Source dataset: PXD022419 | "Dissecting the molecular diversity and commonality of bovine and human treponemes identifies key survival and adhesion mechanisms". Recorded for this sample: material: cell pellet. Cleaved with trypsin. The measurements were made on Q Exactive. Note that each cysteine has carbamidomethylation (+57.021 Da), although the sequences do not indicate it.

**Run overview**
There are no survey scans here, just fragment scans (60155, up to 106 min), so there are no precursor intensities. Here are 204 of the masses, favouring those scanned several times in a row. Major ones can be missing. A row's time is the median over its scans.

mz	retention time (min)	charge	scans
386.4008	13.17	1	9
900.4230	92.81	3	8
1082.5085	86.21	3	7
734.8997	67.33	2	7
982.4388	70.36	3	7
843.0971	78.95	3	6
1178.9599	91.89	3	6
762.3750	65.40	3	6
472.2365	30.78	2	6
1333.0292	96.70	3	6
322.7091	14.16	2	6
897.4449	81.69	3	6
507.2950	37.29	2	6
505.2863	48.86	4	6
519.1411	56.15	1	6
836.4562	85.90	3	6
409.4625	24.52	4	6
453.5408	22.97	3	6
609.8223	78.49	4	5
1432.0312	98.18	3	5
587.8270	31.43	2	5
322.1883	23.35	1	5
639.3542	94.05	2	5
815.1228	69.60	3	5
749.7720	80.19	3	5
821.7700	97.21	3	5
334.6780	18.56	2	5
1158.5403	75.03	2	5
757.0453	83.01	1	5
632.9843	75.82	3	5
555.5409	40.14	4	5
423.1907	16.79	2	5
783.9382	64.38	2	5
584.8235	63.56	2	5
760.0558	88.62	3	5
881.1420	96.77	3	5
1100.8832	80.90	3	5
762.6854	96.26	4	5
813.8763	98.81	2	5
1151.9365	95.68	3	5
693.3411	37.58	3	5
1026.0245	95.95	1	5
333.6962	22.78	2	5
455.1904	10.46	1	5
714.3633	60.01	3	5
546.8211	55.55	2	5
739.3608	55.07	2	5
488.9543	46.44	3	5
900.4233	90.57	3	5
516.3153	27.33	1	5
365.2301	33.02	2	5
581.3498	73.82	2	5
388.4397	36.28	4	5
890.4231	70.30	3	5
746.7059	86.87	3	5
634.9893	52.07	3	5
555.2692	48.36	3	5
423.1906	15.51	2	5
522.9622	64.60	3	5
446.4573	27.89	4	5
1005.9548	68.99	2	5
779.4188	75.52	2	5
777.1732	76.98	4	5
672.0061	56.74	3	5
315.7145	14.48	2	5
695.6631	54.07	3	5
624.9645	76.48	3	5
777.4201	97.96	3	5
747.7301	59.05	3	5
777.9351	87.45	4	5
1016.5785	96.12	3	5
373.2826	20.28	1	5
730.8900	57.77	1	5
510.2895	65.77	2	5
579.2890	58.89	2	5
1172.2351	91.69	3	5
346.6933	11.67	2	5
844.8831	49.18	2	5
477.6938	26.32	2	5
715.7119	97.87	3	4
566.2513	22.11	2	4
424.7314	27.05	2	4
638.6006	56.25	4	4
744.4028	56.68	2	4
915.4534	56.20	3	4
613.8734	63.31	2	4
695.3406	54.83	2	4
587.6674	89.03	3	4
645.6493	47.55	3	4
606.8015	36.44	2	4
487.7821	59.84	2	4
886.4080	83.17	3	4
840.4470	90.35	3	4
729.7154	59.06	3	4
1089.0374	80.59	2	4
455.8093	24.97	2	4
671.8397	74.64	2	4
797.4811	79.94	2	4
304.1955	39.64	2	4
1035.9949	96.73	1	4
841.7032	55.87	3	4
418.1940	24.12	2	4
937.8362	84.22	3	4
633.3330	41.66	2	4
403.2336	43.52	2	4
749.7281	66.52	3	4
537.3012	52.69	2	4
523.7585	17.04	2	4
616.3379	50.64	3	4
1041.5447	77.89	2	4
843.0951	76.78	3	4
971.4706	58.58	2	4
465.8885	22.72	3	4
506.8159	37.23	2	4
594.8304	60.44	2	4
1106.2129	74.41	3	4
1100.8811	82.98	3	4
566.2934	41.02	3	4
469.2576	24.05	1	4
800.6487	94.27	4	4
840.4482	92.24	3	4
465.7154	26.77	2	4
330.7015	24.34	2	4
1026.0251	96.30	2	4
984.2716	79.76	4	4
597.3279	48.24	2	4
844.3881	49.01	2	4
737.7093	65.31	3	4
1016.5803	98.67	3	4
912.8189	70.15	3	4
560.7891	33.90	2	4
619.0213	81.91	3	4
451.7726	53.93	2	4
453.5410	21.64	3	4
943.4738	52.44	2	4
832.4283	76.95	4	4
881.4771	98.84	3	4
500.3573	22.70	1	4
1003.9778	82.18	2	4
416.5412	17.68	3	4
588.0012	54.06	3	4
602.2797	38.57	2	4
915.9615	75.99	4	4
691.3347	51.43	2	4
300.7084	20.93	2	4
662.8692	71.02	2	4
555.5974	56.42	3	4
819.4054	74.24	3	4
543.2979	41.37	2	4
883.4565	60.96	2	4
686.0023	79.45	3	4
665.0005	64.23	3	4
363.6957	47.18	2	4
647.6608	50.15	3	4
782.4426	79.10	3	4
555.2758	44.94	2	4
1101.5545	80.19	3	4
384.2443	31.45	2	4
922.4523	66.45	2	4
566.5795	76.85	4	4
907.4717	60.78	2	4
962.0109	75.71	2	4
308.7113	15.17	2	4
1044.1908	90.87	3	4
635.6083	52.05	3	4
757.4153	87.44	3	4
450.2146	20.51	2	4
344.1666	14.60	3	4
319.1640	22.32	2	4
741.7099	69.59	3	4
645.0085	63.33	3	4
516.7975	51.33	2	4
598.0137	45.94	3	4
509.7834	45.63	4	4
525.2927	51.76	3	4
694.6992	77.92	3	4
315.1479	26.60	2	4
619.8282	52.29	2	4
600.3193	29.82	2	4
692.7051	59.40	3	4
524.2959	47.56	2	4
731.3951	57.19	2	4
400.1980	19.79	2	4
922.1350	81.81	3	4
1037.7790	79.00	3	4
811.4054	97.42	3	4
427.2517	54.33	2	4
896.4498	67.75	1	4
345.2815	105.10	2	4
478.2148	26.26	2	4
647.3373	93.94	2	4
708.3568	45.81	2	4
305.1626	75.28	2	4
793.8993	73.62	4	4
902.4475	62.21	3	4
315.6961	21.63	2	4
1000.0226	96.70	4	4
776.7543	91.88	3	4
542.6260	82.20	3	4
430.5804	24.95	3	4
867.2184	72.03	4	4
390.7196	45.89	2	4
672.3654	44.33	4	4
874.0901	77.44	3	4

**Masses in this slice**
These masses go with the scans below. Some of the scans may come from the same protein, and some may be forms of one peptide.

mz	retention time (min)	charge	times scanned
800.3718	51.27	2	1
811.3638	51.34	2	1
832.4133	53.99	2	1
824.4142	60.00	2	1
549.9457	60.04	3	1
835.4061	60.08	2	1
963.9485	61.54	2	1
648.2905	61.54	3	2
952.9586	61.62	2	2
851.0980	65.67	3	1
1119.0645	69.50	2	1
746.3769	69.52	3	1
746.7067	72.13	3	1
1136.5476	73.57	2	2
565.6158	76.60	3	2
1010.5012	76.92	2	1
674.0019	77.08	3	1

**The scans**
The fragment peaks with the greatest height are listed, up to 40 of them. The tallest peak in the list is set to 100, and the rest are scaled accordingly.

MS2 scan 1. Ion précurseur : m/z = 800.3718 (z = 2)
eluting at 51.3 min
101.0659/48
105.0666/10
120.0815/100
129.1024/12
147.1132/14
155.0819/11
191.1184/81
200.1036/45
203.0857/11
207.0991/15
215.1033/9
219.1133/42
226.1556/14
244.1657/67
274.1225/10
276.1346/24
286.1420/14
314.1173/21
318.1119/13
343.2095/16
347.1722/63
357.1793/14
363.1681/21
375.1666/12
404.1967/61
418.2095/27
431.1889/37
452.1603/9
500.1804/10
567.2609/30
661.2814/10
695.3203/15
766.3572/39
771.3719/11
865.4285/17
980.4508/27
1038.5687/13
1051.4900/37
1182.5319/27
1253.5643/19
Fragment annotation:
y1 +K: 147.1132
y2 +P: 244.1657
y3 +C: 404.1967
y4 +Y: 567.2609
y5 +Q: 695.3203
y6 +A: 766.3572
y7 +V: 865.4285
y8 +D: 980.4508
y9 +A: 1051.4900
y10 +M: 1182.5319
y11 +A: 1253.5643
b2 +AF: 219.1133
b3 +Q: 347.1722
b4 +A: 418.2095
y1-H2O: 129.1024
y2-H2O: 226.1556
a2: 191.1184
int QA: 200.1036
int AM: 203.0857
int DV: 215.1033
int AMA: 274.1225
int FQ: 276.1346
int ADV: 286.1420
int MAD: 318.1119
int ADVA: 357.1793
int AQY: 363.1681
int QYC: 452.1603
immonium F: 120.0815
Peptide: AFQAMADVAQYCPK 0.99
From: Probable sugar-binding periplasmic protein (FUT82_15225, A0A0B7GUY2, Treponema phagedenis)

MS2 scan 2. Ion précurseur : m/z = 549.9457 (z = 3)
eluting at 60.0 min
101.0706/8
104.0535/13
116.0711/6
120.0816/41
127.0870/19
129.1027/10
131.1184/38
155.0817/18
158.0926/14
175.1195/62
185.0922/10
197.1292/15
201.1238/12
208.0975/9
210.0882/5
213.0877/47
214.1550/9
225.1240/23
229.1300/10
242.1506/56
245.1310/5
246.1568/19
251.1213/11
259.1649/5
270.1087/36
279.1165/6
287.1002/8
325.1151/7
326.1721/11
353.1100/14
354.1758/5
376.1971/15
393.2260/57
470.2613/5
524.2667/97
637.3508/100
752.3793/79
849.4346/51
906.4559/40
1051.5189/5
Fragment annotation:
y1 +R: 175.1195
y2 +A: 246.1568
y3 +F: 393.2260
y4 +M: 524.2667
y5 +L: 637.3508
y6 +D: 752.3793
y7 +P: 849.4346
y8 +G: 906.4559
b2 +LQ: 242.1506
b4 +LD: 470.2613
y1-NH3: 158.0926
y2-NH3: 229.1300
y3-NH3: 376.1971
b2-NH3: 225.1240
a2: 214.1550
int GP-CO: 127.0870
int GP: 155.0817
int PD-CO: 185.0922
int PD: 213.0877
int LM: 245.1310
int MF-CO: 251.1213
int GPD: 270.1087
int MF: 279.1165
int DNG: 287.1002
int PDL: 326.1721
immonium Q: 101.0706
immonium M: 104.0535
immonium F: 120.0816
Peptide: LQLDNGTGPDLMFAR 0.99
From: Probable sugar-binding periplasmic protein (FUT82_15225, A0A0B7GUY2, Treponema phagedenis)

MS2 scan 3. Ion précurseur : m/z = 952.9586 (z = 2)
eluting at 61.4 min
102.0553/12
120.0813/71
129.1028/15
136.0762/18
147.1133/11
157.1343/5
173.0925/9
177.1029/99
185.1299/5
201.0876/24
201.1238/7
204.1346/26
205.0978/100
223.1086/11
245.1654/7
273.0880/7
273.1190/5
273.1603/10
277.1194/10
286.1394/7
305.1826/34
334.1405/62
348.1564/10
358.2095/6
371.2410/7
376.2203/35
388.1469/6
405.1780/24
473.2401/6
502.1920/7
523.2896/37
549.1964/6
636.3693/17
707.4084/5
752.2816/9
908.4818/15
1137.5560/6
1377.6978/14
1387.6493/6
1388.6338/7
Fragment annotation:
y1 +K: 147.1133
y2 +G: 204.1346
y3 +T: 305.1826
y4 +A: 376.2203
y5 +F: 523.2896
y6 +L: 636.3693
y7 +A: 707.4084
y9 +SN: 908.4818
y11 +ND: 1137.5560
y13 +SY: 1387.6493
b2 +GF: 205.0978
b3 +E: 334.1405
b4 +A: 405.1780
y1-H2O: 129.1028
y4-H2O: 358.2095
a2: 177.1029
int AL-CO: 157.1343
int AT: 173.0925
int AL: 185.1299
int EA: 201.0876
int LS: 201.1238
int SNA: 273.1190
int FE: 277.1194
int FEA: 348.1564
int DSNA: 388.1469
immonium E: 102.0553
immonium F: 120.0813
immonium Y: 136.0762
Peptide: GFEALSYNDSNALFATGK 0.99
From: Probable sugar-binding periplasmic protein (FUT82_15225, A0A0B7GUY2, Treponema phagedenis)

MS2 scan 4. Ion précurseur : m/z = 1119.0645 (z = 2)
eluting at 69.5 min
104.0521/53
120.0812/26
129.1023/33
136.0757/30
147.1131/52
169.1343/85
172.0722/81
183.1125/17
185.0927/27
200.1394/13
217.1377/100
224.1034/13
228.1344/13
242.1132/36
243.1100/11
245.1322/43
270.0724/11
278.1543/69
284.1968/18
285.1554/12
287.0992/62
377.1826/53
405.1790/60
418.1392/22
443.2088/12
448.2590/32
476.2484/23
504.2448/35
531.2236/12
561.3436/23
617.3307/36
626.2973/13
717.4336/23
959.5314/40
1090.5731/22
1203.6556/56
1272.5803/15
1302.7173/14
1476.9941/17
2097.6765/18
Fragment annotation:
y1 +K: 147.1131
y2 +M: 278.1543
y4 +AV: 448.2590
y5 +I: 561.3436
y7 +GV: 717.4336
y9 +NQ: 959.5314
y10 +M: 1090.5731
y11 +L: 1203.6556
y12 +V: 1302.7173
b2 +LM: 245.1322
b5 +NGD: 531.2236
y1-H2O: 129.1023
a2: 217.1377
int NG: 172.0722
int PS: 185.0927
int PSG-H2O: 224.1034
int PSG: 242.1132
int NQ: 243.1100
int VIA: 284.1968
int QGV: 285.1554
int NGD: 287.0992
int PSGY: 405.1790
int MNGD: 418.1392
int PSGYV: 504.2448
int PSGYVL: 617.3307
immonium M: 104.0521
immonium Y: 136.0757
Peptide: LMNGDPSGYVLMNQGVIAVMK 0.99
From: Probable sugar-binding periplasmic protein (FUT82_15225, A0A0B7GUY2, Treponema phagedenis)

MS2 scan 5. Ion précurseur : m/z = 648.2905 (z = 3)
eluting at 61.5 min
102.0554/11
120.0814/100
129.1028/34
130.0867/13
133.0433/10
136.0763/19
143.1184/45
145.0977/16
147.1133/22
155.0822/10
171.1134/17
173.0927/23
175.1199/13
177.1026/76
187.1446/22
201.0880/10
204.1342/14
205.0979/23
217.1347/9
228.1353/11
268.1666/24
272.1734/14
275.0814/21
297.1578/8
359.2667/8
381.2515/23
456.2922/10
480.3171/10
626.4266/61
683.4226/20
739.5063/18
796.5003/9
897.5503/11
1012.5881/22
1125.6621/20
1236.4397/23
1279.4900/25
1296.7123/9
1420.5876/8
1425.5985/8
Fragment annotation:
y1 +K: 147.1133
y2 +G: 204.1342
y13: 1425.5985
b2 +GF: 205.0979
b11: 1236.4397
b13 +AL: 1420.5876
y1-H2O: 129.1028
y1-NH3: 130.0867
a2: 177.1026
immonium E: 102.0554
immonium F: 120.0814
immonium Y: 136.0763
Peptide: GFEALSYNDSNALFATGK and a calcium ion in place of two protons (+37.947 Da), position not fixed by the fragments 0.40
From: Probable sugar-binding periplasmic protein (FUT82_15225, A0A0B7GUY2, Treponema phagedenis), if the peptide is right

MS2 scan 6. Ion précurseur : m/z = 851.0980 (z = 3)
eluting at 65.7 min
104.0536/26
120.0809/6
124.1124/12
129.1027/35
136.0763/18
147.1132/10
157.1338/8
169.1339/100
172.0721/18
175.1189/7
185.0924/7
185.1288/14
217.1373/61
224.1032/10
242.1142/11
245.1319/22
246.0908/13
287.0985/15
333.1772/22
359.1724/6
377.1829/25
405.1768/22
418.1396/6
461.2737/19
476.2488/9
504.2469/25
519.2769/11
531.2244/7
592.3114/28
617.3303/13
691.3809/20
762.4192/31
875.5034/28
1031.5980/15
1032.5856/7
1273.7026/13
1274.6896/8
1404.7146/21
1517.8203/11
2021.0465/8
Against scan 4, the neutral mass is about 314.16 Da heavier. Shared peaks include that scan's b2, b5 and y1. Shifted by that mass: scan 4's y2 to 592.3114 (y5 here), y4 to 762.4192 (y7 here), y5 to 875.5034 (y8 here), y7 to 1031.5980 (y10 here), y9 to 1273.7026 (y12 here).
Fragment annotation:
y1 +K: 147.1132
y3 +GE: 333.1772
y4 +K: 461.2737
y5 +M: 592.3114
y6 +V: 691.3809
y7 +A: 762.4192
y8 +I: 875.5034
y10 +GV: 1031.5980
y12 +NQ: 1273.7026
y14 +LM: 1517.8203
y19: 2021.0465
b2 +LM: 245.1319
b3 +N: 359.1724
b5 +GD: 531.2244
y1-H2O: 129.1027
a2: 217.1373
int IA-CO: 157.1338
int NG: 172.0721
int PS: 185.0924
int IA: 185.1288
int PSG-H2O: 224.1032
int PSG: 242.1142
int MN: 246.0908
int NGD: 287.0985
int PSGY: 405.1768
int MNGD: 418.1396
int PSGYV: 504.2469
int PSGYVL: 617.3303
immonium M: 104.0536
immonium Y: 136.0763
Peptide: LMNGDPSGYVLMNQGVIAVMKGEK 0.99
From: Probable sugar-binding periplasmic protein (FUT82_15225, A0A0B7GUY2, Treponema phagedenis)

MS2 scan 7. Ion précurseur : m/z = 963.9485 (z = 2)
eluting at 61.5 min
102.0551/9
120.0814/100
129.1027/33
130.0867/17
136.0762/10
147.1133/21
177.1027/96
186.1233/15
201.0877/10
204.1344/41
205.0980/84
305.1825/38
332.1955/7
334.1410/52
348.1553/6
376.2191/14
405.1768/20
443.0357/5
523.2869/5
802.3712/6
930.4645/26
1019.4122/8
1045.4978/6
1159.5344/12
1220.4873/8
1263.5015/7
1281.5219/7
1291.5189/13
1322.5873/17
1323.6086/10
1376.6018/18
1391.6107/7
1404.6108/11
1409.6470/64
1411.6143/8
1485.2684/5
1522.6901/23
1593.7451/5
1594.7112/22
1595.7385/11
Compared with scan 3, this peptide measures about 21.98 Da heavier. Recurring here: that scan's b2, b3, b4, y1, y2, y3, y4 and y5. Shifted by that mass: scan 3's y11 to 1159.5344, y13 to 1409.6470.
Fragment annotation:
y1 +K: 147.1133
y2 +G: 204.1344
y3 +T: 305.1825
y4 +A: 376.2191
y5 +F: 523.2869
y10: 1045.4978
y11 +N: 1159.5344
y12 +Y: 1322.5873
y13 +S: 1409.6470
y15 +AL: 1593.7451
b2 +GF: 205.0980
b3 +E: 334.1410
b4 +A: 405.1768
b9: 1019.4122
b11 +SN: 1220.4873
b12 +A: 1291.5189
b13 +L: 1404.6108
y1-H2O: 129.1027
y1-NH3: 130.0867
y2-H2O: 186.1233
y13-H2O: 1391.6107
a2: 177.1027
a13: 1376.6018
int EA: 201.0877
int ALF: 332.1955
int FEA: 348.1553
immonium E: 102.0551
immonium F: 120.0814
immonium Y: 136.0762
Peptide: GFEALSYNDSNALFATGK and a sodium ion in place of a proton (+21.982 Da), position not fixed by the fragments 0.90
From: Probable sugar-binding periplasmic protein (FUT82_15225, A0A0B7GUY2, Treponema phagedenis)

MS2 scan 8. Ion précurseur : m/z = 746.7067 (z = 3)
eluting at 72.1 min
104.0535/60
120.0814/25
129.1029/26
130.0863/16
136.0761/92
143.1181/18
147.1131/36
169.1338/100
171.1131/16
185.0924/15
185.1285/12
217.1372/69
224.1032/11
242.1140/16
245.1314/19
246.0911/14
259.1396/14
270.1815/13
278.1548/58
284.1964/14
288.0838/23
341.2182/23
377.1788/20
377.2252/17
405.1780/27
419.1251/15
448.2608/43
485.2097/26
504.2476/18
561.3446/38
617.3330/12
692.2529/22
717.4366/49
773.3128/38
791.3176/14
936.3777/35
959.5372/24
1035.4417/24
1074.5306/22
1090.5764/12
Relative to scan 4, the neutral mass is about 0.98 Da heavier. The peaks in common include that scan's b2, y1, y2, y4, y5, y7, y9 and y10.
Fragment annotation:
y1 +K: 147.1131
y2 +M: 278.1548
y3 +V: 377.2252
y4 +A: 448.2608
y5 +I: 561.3446
y7 +GV: 717.4366
y9 +NQ: 959.5372
y10 +M: 1090.5764
b2 +LM: 245.1314
b8: 773.3128
b9 +Y: 936.3777
b10 +V: 1035.4417
y1-H2O: 129.1029
y1-NH3: 130.0863
a2: 217.1372
int AV-CO: 143.1181
int AV: 171.1131
int PS: 185.0924
int IA: 185.1285
int PSG-H2O: 224.1032
int PSG: 242.1140
int MN: 246.0911
int GVI: 270.1815
int VIA: 284.1964
int N[Deamidated]GD: 288.0838
int GVIA: 341.2182
int PSGY: 405.1780
int MN[Deamidated]GD: 419.1251
int PSGYV: 504.2476
int PSGYVL: 617.3330
immonium M: 104.0535
immonium Y: 136.0761
Peptide: LMN[Deamidated]GDPSGYVLMNQGVIAVMK 0.90
From: Probable sugar-binding periplasmic protein (FUT82_15225, A0A0B7GUY2, Treponema phagedenis)

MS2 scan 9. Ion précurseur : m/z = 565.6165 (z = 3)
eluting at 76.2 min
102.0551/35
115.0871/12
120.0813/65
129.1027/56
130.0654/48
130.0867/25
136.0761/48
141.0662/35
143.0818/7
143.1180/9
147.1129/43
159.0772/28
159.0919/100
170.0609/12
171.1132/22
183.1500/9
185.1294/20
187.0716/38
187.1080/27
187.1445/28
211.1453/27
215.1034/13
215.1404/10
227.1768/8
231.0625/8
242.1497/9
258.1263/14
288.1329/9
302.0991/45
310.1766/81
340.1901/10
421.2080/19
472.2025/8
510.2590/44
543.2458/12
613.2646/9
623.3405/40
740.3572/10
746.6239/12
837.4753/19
Fragment annotation:
y1 +K: 147.1129
y2 +Y: 310.1766
y4 +AE: 510.2590
y5 +L: 623.3405
y7 +TI: 837.4753
b2 +AD: 187.0716
b3 +D: 302.0991
b5 +VA: 472.2025
b6 +A: 543.2458
y1-H2O: 129.1027
y1-NH3: 130.0867
y3-H2O: 421.2080
a2: 159.0772
int AA-CO: 115.0871
int AA: 143.0818
int VA-CO: 143.1180
int VA: 171.1132
int LA: 185.1294
int DV-CO: 187.1080
int TI-CO: 187.1445
int DV: 215.1034
int TI: 215.1404
int IL: 227.1768
int DD: 231.0625
int VAA: 242.1497
int AW: 258.1263
immonium E: 102.0551
immonium Y: 136.0761
immonium W: 159.0919
Peptide: ADDVAAWETILAEYK 0.99
From: Probable sugar-binding periplasmic protein (FUT82_15225, A0A0B7GUY2, Treponema phagedenis)

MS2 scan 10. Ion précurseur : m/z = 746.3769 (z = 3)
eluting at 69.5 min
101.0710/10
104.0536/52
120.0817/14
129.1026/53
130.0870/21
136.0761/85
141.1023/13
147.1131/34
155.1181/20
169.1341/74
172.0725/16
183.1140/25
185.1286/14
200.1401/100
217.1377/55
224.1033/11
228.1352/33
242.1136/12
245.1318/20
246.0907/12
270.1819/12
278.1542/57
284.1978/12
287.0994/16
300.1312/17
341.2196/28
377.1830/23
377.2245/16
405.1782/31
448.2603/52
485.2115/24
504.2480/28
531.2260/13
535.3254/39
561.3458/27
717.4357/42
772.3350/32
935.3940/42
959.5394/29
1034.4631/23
Same neutral mass as scan 4, at another charge and at about the same time. Recurring here: scan 4's b2, b5, y1, y2, y4, y5, y7 and y9.
Fragment annotation:
y1 +K: 147.1131
y2 +M: 278.1542
y3 +V: 377.2245
y4 +A: 448.2603
y5 +I: 561.3458
y7 +GV: 717.4357
y9 +NQ: 959.5394
b2 +LM: 245.1318
b5 +NGD: 531.2260
b8 +PSG: 772.3350
b9 +Y: 935.3940
b10 +V: 1034.4631
y1-H2O: 129.1026
y1-NH3: 130.0870
a2: 217.1377
int NG: 172.0725
int IA: 185.1286
int PSG-H2O: 224.1033
int PSG: 242.1136
int MN: 246.0907
int GVI: 270.1819
int VIA: 284.1978
int NGD: 287.0994
int NQG: 300.1312
int GVIA: 341.2196
int PSGY: 405.1782
int PSGYV: 504.2480
immonium Q: 101.0710
immonium M: 104.0536
immonium Y: 136.0761
Peptide: LMNGDPSGYVLMNQGVIAVMK 0.99
From: Probable sugar-binding periplasmic protein (FUT82_15225, A0A0B7GUY2, Treponema phagedenis)

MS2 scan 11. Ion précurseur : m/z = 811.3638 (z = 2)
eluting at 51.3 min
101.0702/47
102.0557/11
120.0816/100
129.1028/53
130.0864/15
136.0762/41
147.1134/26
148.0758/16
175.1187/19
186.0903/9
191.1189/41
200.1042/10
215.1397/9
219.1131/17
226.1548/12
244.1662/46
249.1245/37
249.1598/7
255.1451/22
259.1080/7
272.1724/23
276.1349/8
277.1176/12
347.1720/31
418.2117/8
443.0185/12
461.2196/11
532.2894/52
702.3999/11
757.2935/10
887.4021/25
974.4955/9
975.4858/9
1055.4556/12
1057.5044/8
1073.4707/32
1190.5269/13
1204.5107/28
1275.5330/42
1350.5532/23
Compared with scan 1, the neutral mass is about 21.98 Da heavier. Recurring here: that scan's b2, b3, b4, y1 and y2. Moved by the same mass: that scan's y9 to 1073.4707, y10 to 1204.5107, y11 to 1275.5330.
Fragment annotation:
y1 +K: 147.1134
y2 +P: 244.1662
y9: 1073.4707
y10 +M: 1204.5107
y11 +A: 1275.5330
b2 +AF: 219.1131
b3 +Q: 347.1720
b4 +A: 418.2117
b7 +MAD[Cation:Na]: 757.2935
b10 +VAQ: 1055.4556
y1-H2O: 129.1028
y1-NH3: 130.0864
y2-H2O: 226.1548
a2: 191.1189
int QA: 200.1042
int FQ: 276.1349
immonium Q: 101.0702
immonium F: 120.0816
immonium Y: 136.0762
Peptide: AFQAMADVAQYCPK plus a sodium ion in place of a proton (+21.982 Da), site not determined 0.90
From: Probable sugar-binding periplasmic protein (FUT82_15225, A0A0B7GUY2, Treponema phagedenis)

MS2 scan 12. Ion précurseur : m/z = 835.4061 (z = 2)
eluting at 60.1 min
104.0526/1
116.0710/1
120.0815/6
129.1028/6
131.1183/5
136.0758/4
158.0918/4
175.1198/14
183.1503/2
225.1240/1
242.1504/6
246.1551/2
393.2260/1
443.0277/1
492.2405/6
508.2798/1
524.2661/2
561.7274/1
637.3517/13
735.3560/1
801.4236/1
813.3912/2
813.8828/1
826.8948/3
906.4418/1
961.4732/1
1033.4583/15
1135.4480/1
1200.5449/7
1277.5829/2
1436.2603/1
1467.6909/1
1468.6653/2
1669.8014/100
Against scan 2, this peptide measures about 21.98 Da heavier. The peaks in common include scan 2's b2, y1, y2, y3, y4, y5 and y8. Moved by the same mass: scan 2's b4 to 492.2405.
Fragment annotation:
y1 +R: 175.1198
y2 +A: 246.1551
y3 +F: 393.2260
y4 +M: 524.2661
y5 +L: 637.3517
y8 +GPD: 906.4418
b2 +LQ: 242.1504
b4 +LD[Cation:Na]: 492.2405
b10: 1033.4583
b12 +LM: 1277.5829
y1-NH3: 158.0918
y6-NH3: 735.3560
b2-NH3: 225.1240
precursor-NH3^2: 826.8948
precursor: 1669.8014
immonium M: 104.0526
immonium F: 120.0815
Peptide: LQLDNGTGPDLMFAR with a sodium ion in place of a proton (+21.982 Da) (unlocalised) 0.90
From: Probable sugar-binding periplasmic protein (FUT82_15225, A0A0B7GUY2, Treponema phagedenis)

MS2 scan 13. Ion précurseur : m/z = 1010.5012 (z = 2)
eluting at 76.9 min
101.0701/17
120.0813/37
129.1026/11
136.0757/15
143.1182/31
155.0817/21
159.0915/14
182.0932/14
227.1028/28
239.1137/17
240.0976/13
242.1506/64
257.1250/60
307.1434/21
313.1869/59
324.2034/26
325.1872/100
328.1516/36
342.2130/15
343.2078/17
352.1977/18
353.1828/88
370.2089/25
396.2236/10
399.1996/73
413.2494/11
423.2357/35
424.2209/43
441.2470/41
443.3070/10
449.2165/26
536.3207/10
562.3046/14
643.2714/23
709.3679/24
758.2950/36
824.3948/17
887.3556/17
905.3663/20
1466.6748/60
Fragment annotation:
y2 +CK: 307.1434
y4 +AA: 449.2165
y5 +L: 562.3046
y6 +F: 709.3679
y7 +D: 824.3948
y12: 1466.6748
b3 +QAG: 257.1250
b4 +I: 370.2089
b5 +A: 441.2470
y1-H2O: 129.1026
b2-H2O: 182.0932
b3-H2O: 239.1137
b3-NH3: 240.0976
b4-H2O: 352.1977
b4-NH3: 353.1828
b5-H2O: 423.2357
b5-NH3: 424.2209
b6-H2O: 536.3207
a1: 101.0701
a4: 342.2130
a5: 413.2494
int PE: 227.1028
int AGI: 242.1506
int AGIA: 313.1869
int PET: 328.1516
int PETWE: 643.2714
int PETWED: 758.2950
immonium F: 120.0813
immonium W: 159.0915
Peptide: QAGIAIPETWEDFLAACK 0.99
From: Probable sugar-binding periplasmic protein (FUT82_15225, A0A0B7GUY2, Treponema phagedenis)

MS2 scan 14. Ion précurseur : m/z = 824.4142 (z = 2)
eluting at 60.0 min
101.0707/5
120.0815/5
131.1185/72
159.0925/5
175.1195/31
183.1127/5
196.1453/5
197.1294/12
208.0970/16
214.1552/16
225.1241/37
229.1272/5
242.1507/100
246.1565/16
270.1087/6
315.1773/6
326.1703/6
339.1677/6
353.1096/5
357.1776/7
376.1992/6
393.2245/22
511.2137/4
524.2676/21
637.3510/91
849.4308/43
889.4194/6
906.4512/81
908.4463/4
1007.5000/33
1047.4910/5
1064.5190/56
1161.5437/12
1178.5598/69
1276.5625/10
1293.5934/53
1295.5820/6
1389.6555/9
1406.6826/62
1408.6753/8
The same neutral mass as scan 2, in a different charge state and at about the same time. Shared peaks include scan 2's b2, y1, y2, y3, y4, y5, y7 and y8.
Fragment annotation:
y1 +R: 175.1195
y2 +A: 246.1565
y3 +F: 393.2245
y4 +M: 524.2676
y5 +L: 637.3510
y7 +PD: 849.4308
y8 +G: 906.4512
y9 +T: 1007.5000
y10 +G: 1064.5190
y11 +N: 1178.5598
y12 +D: 1293.5934
y13 +L: 1406.6826
b2 +LQ: 242.1507
y2-NH3: 229.1272
y3-NH3: 376.1992
y8-NH3: 889.4194
y10-NH3: 1047.4910
y11-NH3: 1161.5437
y12-NH3: 1276.5625
y13-NH3: 1389.6555
b2-NH3: 225.1241
a2: 214.1552
int GPD: 270.1087
int PDL: 326.1703
int QLD: 357.1776
immonium Q: 101.0707
immonium F: 120.0815
Peptide: LQLDNGTGPDLMFAR 0.99
From: Probable sugar-binding periplasmic protein (FUT82_15225, A0A0B7GUY2, Treponema phagedenis)

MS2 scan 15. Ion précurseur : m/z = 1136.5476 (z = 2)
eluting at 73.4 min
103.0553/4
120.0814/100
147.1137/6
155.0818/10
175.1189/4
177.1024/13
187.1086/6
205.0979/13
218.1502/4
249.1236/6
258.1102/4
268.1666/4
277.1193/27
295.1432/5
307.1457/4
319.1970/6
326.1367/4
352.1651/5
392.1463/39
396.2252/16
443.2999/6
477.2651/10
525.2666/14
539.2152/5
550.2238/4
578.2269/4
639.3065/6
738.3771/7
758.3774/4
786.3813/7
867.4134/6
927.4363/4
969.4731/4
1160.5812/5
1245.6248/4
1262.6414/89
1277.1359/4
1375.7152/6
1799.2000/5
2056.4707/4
Fragment annotation:
y1 +K: 147.1137
y2 +A: 218.1502
y3 +T: 319.1970
y5 +SA: 477.2651
y7 +NF: 738.3771
y8 +E: 867.4134
y12: 1262.6414
y13 +L: 1375.7152
b2 +GF: 205.0979
b3 +F: 352.1651
y12-NH3: 1245.6248
b5-H2O: 578.2269
a2: 177.1024
int PG: 155.0818
int VS: 187.1086
int FE-CO: 249.1236
int QE: 258.1102
int LPG: 268.1666
int FE: 277.1193
int FF: 295.1432
int FED: 392.1463
int PGLQ: 396.2252
int PGLQE: 525.2666
int FFED: 539.2152
int PGLQEN: 639.3065
immonium F: 120.0814
Peptide: GFFEDVSDLPGLQENFSATAK 0.99
From: Probable sugar-binding periplasmic protein (FUT82_15225, A0A0B7GUY2, Treponema phagedenis)

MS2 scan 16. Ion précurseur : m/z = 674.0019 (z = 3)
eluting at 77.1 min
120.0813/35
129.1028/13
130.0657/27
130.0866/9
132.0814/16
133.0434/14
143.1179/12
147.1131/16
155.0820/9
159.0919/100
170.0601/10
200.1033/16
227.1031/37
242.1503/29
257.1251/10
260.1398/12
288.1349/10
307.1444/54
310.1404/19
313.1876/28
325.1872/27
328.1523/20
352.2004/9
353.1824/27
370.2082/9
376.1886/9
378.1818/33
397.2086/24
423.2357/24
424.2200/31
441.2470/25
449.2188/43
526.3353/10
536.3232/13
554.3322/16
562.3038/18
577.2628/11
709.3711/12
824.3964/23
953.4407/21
The same neutral mass as scan 13, in a different charge state and at about the same time. Recurring here: that scan's b3, b4, b5, y2, y4, y5, y6 and y7.
Fragment annotation:
y1 +K: 147.1131
y2 +C: 307.1444
y3 +A: 378.1818
y4 +A: 449.2188
y5 +L: 562.3038
y6 +F: 709.3711
y7 +D: 824.3964
y8 +E: 953.4407
b2 +QA: 200.1033
b3 +G: 257.1251
b4 +I: 370.2082
b5 +A: 441.2470
b6 +I: 554.3322
y1-H2O: 129.1028
y1-NH3: 130.0866
b4-H2O: 352.2004
b4-NH3: 353.1824
b5-H2O: 423.2357
b5-NH3: 424.2200
b6-H2O: 536.3232
a6: 526.3353
int PE: 227.1031
int AGI: 242.1503
int TW-CO: 260.1398
int TW: 288.1349
int PET-H2O: 310.1404
int AGIA: 313.1876
int PET: 328.1523
int DFL: 376.1886
immonium F: 120.0813
immonium C(cam): 133.0434
immonium W: 159.0919
Peptide: QAGIAIPETWEDFLAACK 0.99
From: Probable sugar-binding periplasmic protein (FUT82_15225, A0A0B7GUY2, Treponema phagedenis)

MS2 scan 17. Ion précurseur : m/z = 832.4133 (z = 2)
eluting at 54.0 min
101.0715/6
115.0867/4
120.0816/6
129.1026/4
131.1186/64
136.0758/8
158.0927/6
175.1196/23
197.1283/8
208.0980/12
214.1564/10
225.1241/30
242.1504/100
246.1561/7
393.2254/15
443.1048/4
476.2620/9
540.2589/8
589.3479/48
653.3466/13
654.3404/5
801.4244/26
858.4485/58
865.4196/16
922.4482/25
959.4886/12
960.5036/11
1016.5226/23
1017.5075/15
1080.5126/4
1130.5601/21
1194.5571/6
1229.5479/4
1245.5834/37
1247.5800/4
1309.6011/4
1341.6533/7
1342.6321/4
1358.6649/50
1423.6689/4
Compared with scan 2, the neutral mass is about 16.00 Da heavier. Shared peaks include that scan's b2, y1, y2 and y3. Moved by the same mass: that scan's y4 to 540.2589, y5 to 653.3466, y7 to 865.4196, y8 to 922.4482.
Fragment annotation:
y1 +R: 175.1196
y2 +A: 246.1561
y3 +F: 393.2254
y4 +M[Oxidation]: 540.2589
y5 +L: 653.3466
y7 +PD: 865.4196
y8 +G: 922.4482
y10 +GT: 1080.5126
y11 +N: 1194.5571
y12 +D: 1309.6011
b2 +LQ: 242.1504
y1-NH3: 158.0927
y4-CH4SO: 476.2620
y5-CH4SO: 589.3479
y7-CH4SO: 801.4244
y8-CH4SO: 858.4485
y10-CH4SO: 1016.5226
y11-CH4SO: 1130.5601
y12-CH4SO: 1245.5834
y13-CH4SO: 1358.6649
b2-NH3: 225.1241
a2: 214.1564
immonium Q: 101.0715
immonium F: 120.0816
Peptide: LQLDNGTGPDLM[Oxidation]FAR 0.99
From: Probable sugar-binding periplasmic protein (FUT82_15225, A0A0B7GUY2, Treponema phagedenis)

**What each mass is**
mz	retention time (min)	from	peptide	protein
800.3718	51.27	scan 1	AFQAMADVAQYCPK	Probable sugar-binding periplasmic protein (A0A0B7GUY2)
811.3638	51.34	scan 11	AFQAMADVAQYCPK plus a sodium ion in place of a proton (+21.982 Da), site not determined	Probable sugar-binding periplasmic protein (A0A0B7GUY2)
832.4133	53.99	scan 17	LQLDNGTGPDLM[Oxidation]FAR	Probable sugar-binding periplasmic protein (A0A0B7GUY2)
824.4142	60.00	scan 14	LQLDNGTGPDLMFAR	Probable sugar-binding periplasmic protein (A0A0B7GUY2)
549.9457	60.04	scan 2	LQLDNGTGPDLMFAR	Probable sugar-binding periplasmic protein (A0A0B7GUY2)
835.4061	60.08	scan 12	LQLDNGTGPDLMFAR with a sodium ion in place of a proton (+21.982 Da) (unlocalised)	Probable sugar-binding periplasmic protein (A0A0B7GUY2)
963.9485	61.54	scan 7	GFEALSYNDSNALFATGK, carrying a sodium ion in place of a proton (+21.982 Da) at an undetermined site	Probable sugar-binding periplasmic protein (A0A0B7GUY2)
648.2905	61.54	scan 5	GFEALSYNDSNALFATGK with a calcium ion in place of two protons (+37.947 Da) (unlocalised) (only a guess)	Probable sugar-binding periplasmic protein (A0A0B7GUY2), if the peptide is right
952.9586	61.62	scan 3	GFEALSYNDSNALFATGK	Probable sugar-binding periplasmic protein (A0A0B7GUY2)
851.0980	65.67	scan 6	LMNGDPSGYVLMNQGVIAVMKGEK	Probable sugar-binding periplasmic protein (A0A0B7GUY2)
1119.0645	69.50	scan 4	LMNGDPSGYVLMNQGVIAVMK	Probable sugar-binding periplasmic protein (A0A0B7GUY2)
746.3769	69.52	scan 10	LMNGDPSGYVLMNQGVIAVMK	Probable sugar-binding periplasmic protein (A0A0B7GUY2)
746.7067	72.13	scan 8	LMN[Deamidated]GDPSGYVLMNQGVIAVMK	Probable sugar-binding periplasmic protein (A0A0B7GUY2)
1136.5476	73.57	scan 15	GFFEDVSDLPGLQENFSATAK	Probable sugar-binding periplasmic protein (A0A0B7GUY2)
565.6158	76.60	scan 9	ADDVAAWETILAEYK	Probable sugar-binding periplasmic protein (A0A0B7GUY2)
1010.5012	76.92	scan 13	QAGIAIPETWEDFLAACK	Probable sugar-binding periplasmic protein (A0A0B7GUY2)
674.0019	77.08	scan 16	QAGIAIPETWEDFLAACK	Probable sugar-binding periplasmic protein (A0A0B7GUY2)

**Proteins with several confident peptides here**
- Scans 1, 2, 3, 4, 6, 7, 8, 9, 10, 11, 12, 13, 14, 15, 16 and 17: 8 peptides of Probable sugar-binding periplasmic protein (FUT82_15225, A0A0B7GUY2, Treponema phagedenis). These scans cover residues 41-55, 78-92, 104-124, 155-172, 230-261 and 377-400 of its 421 residues. Scan 5 may belong here too.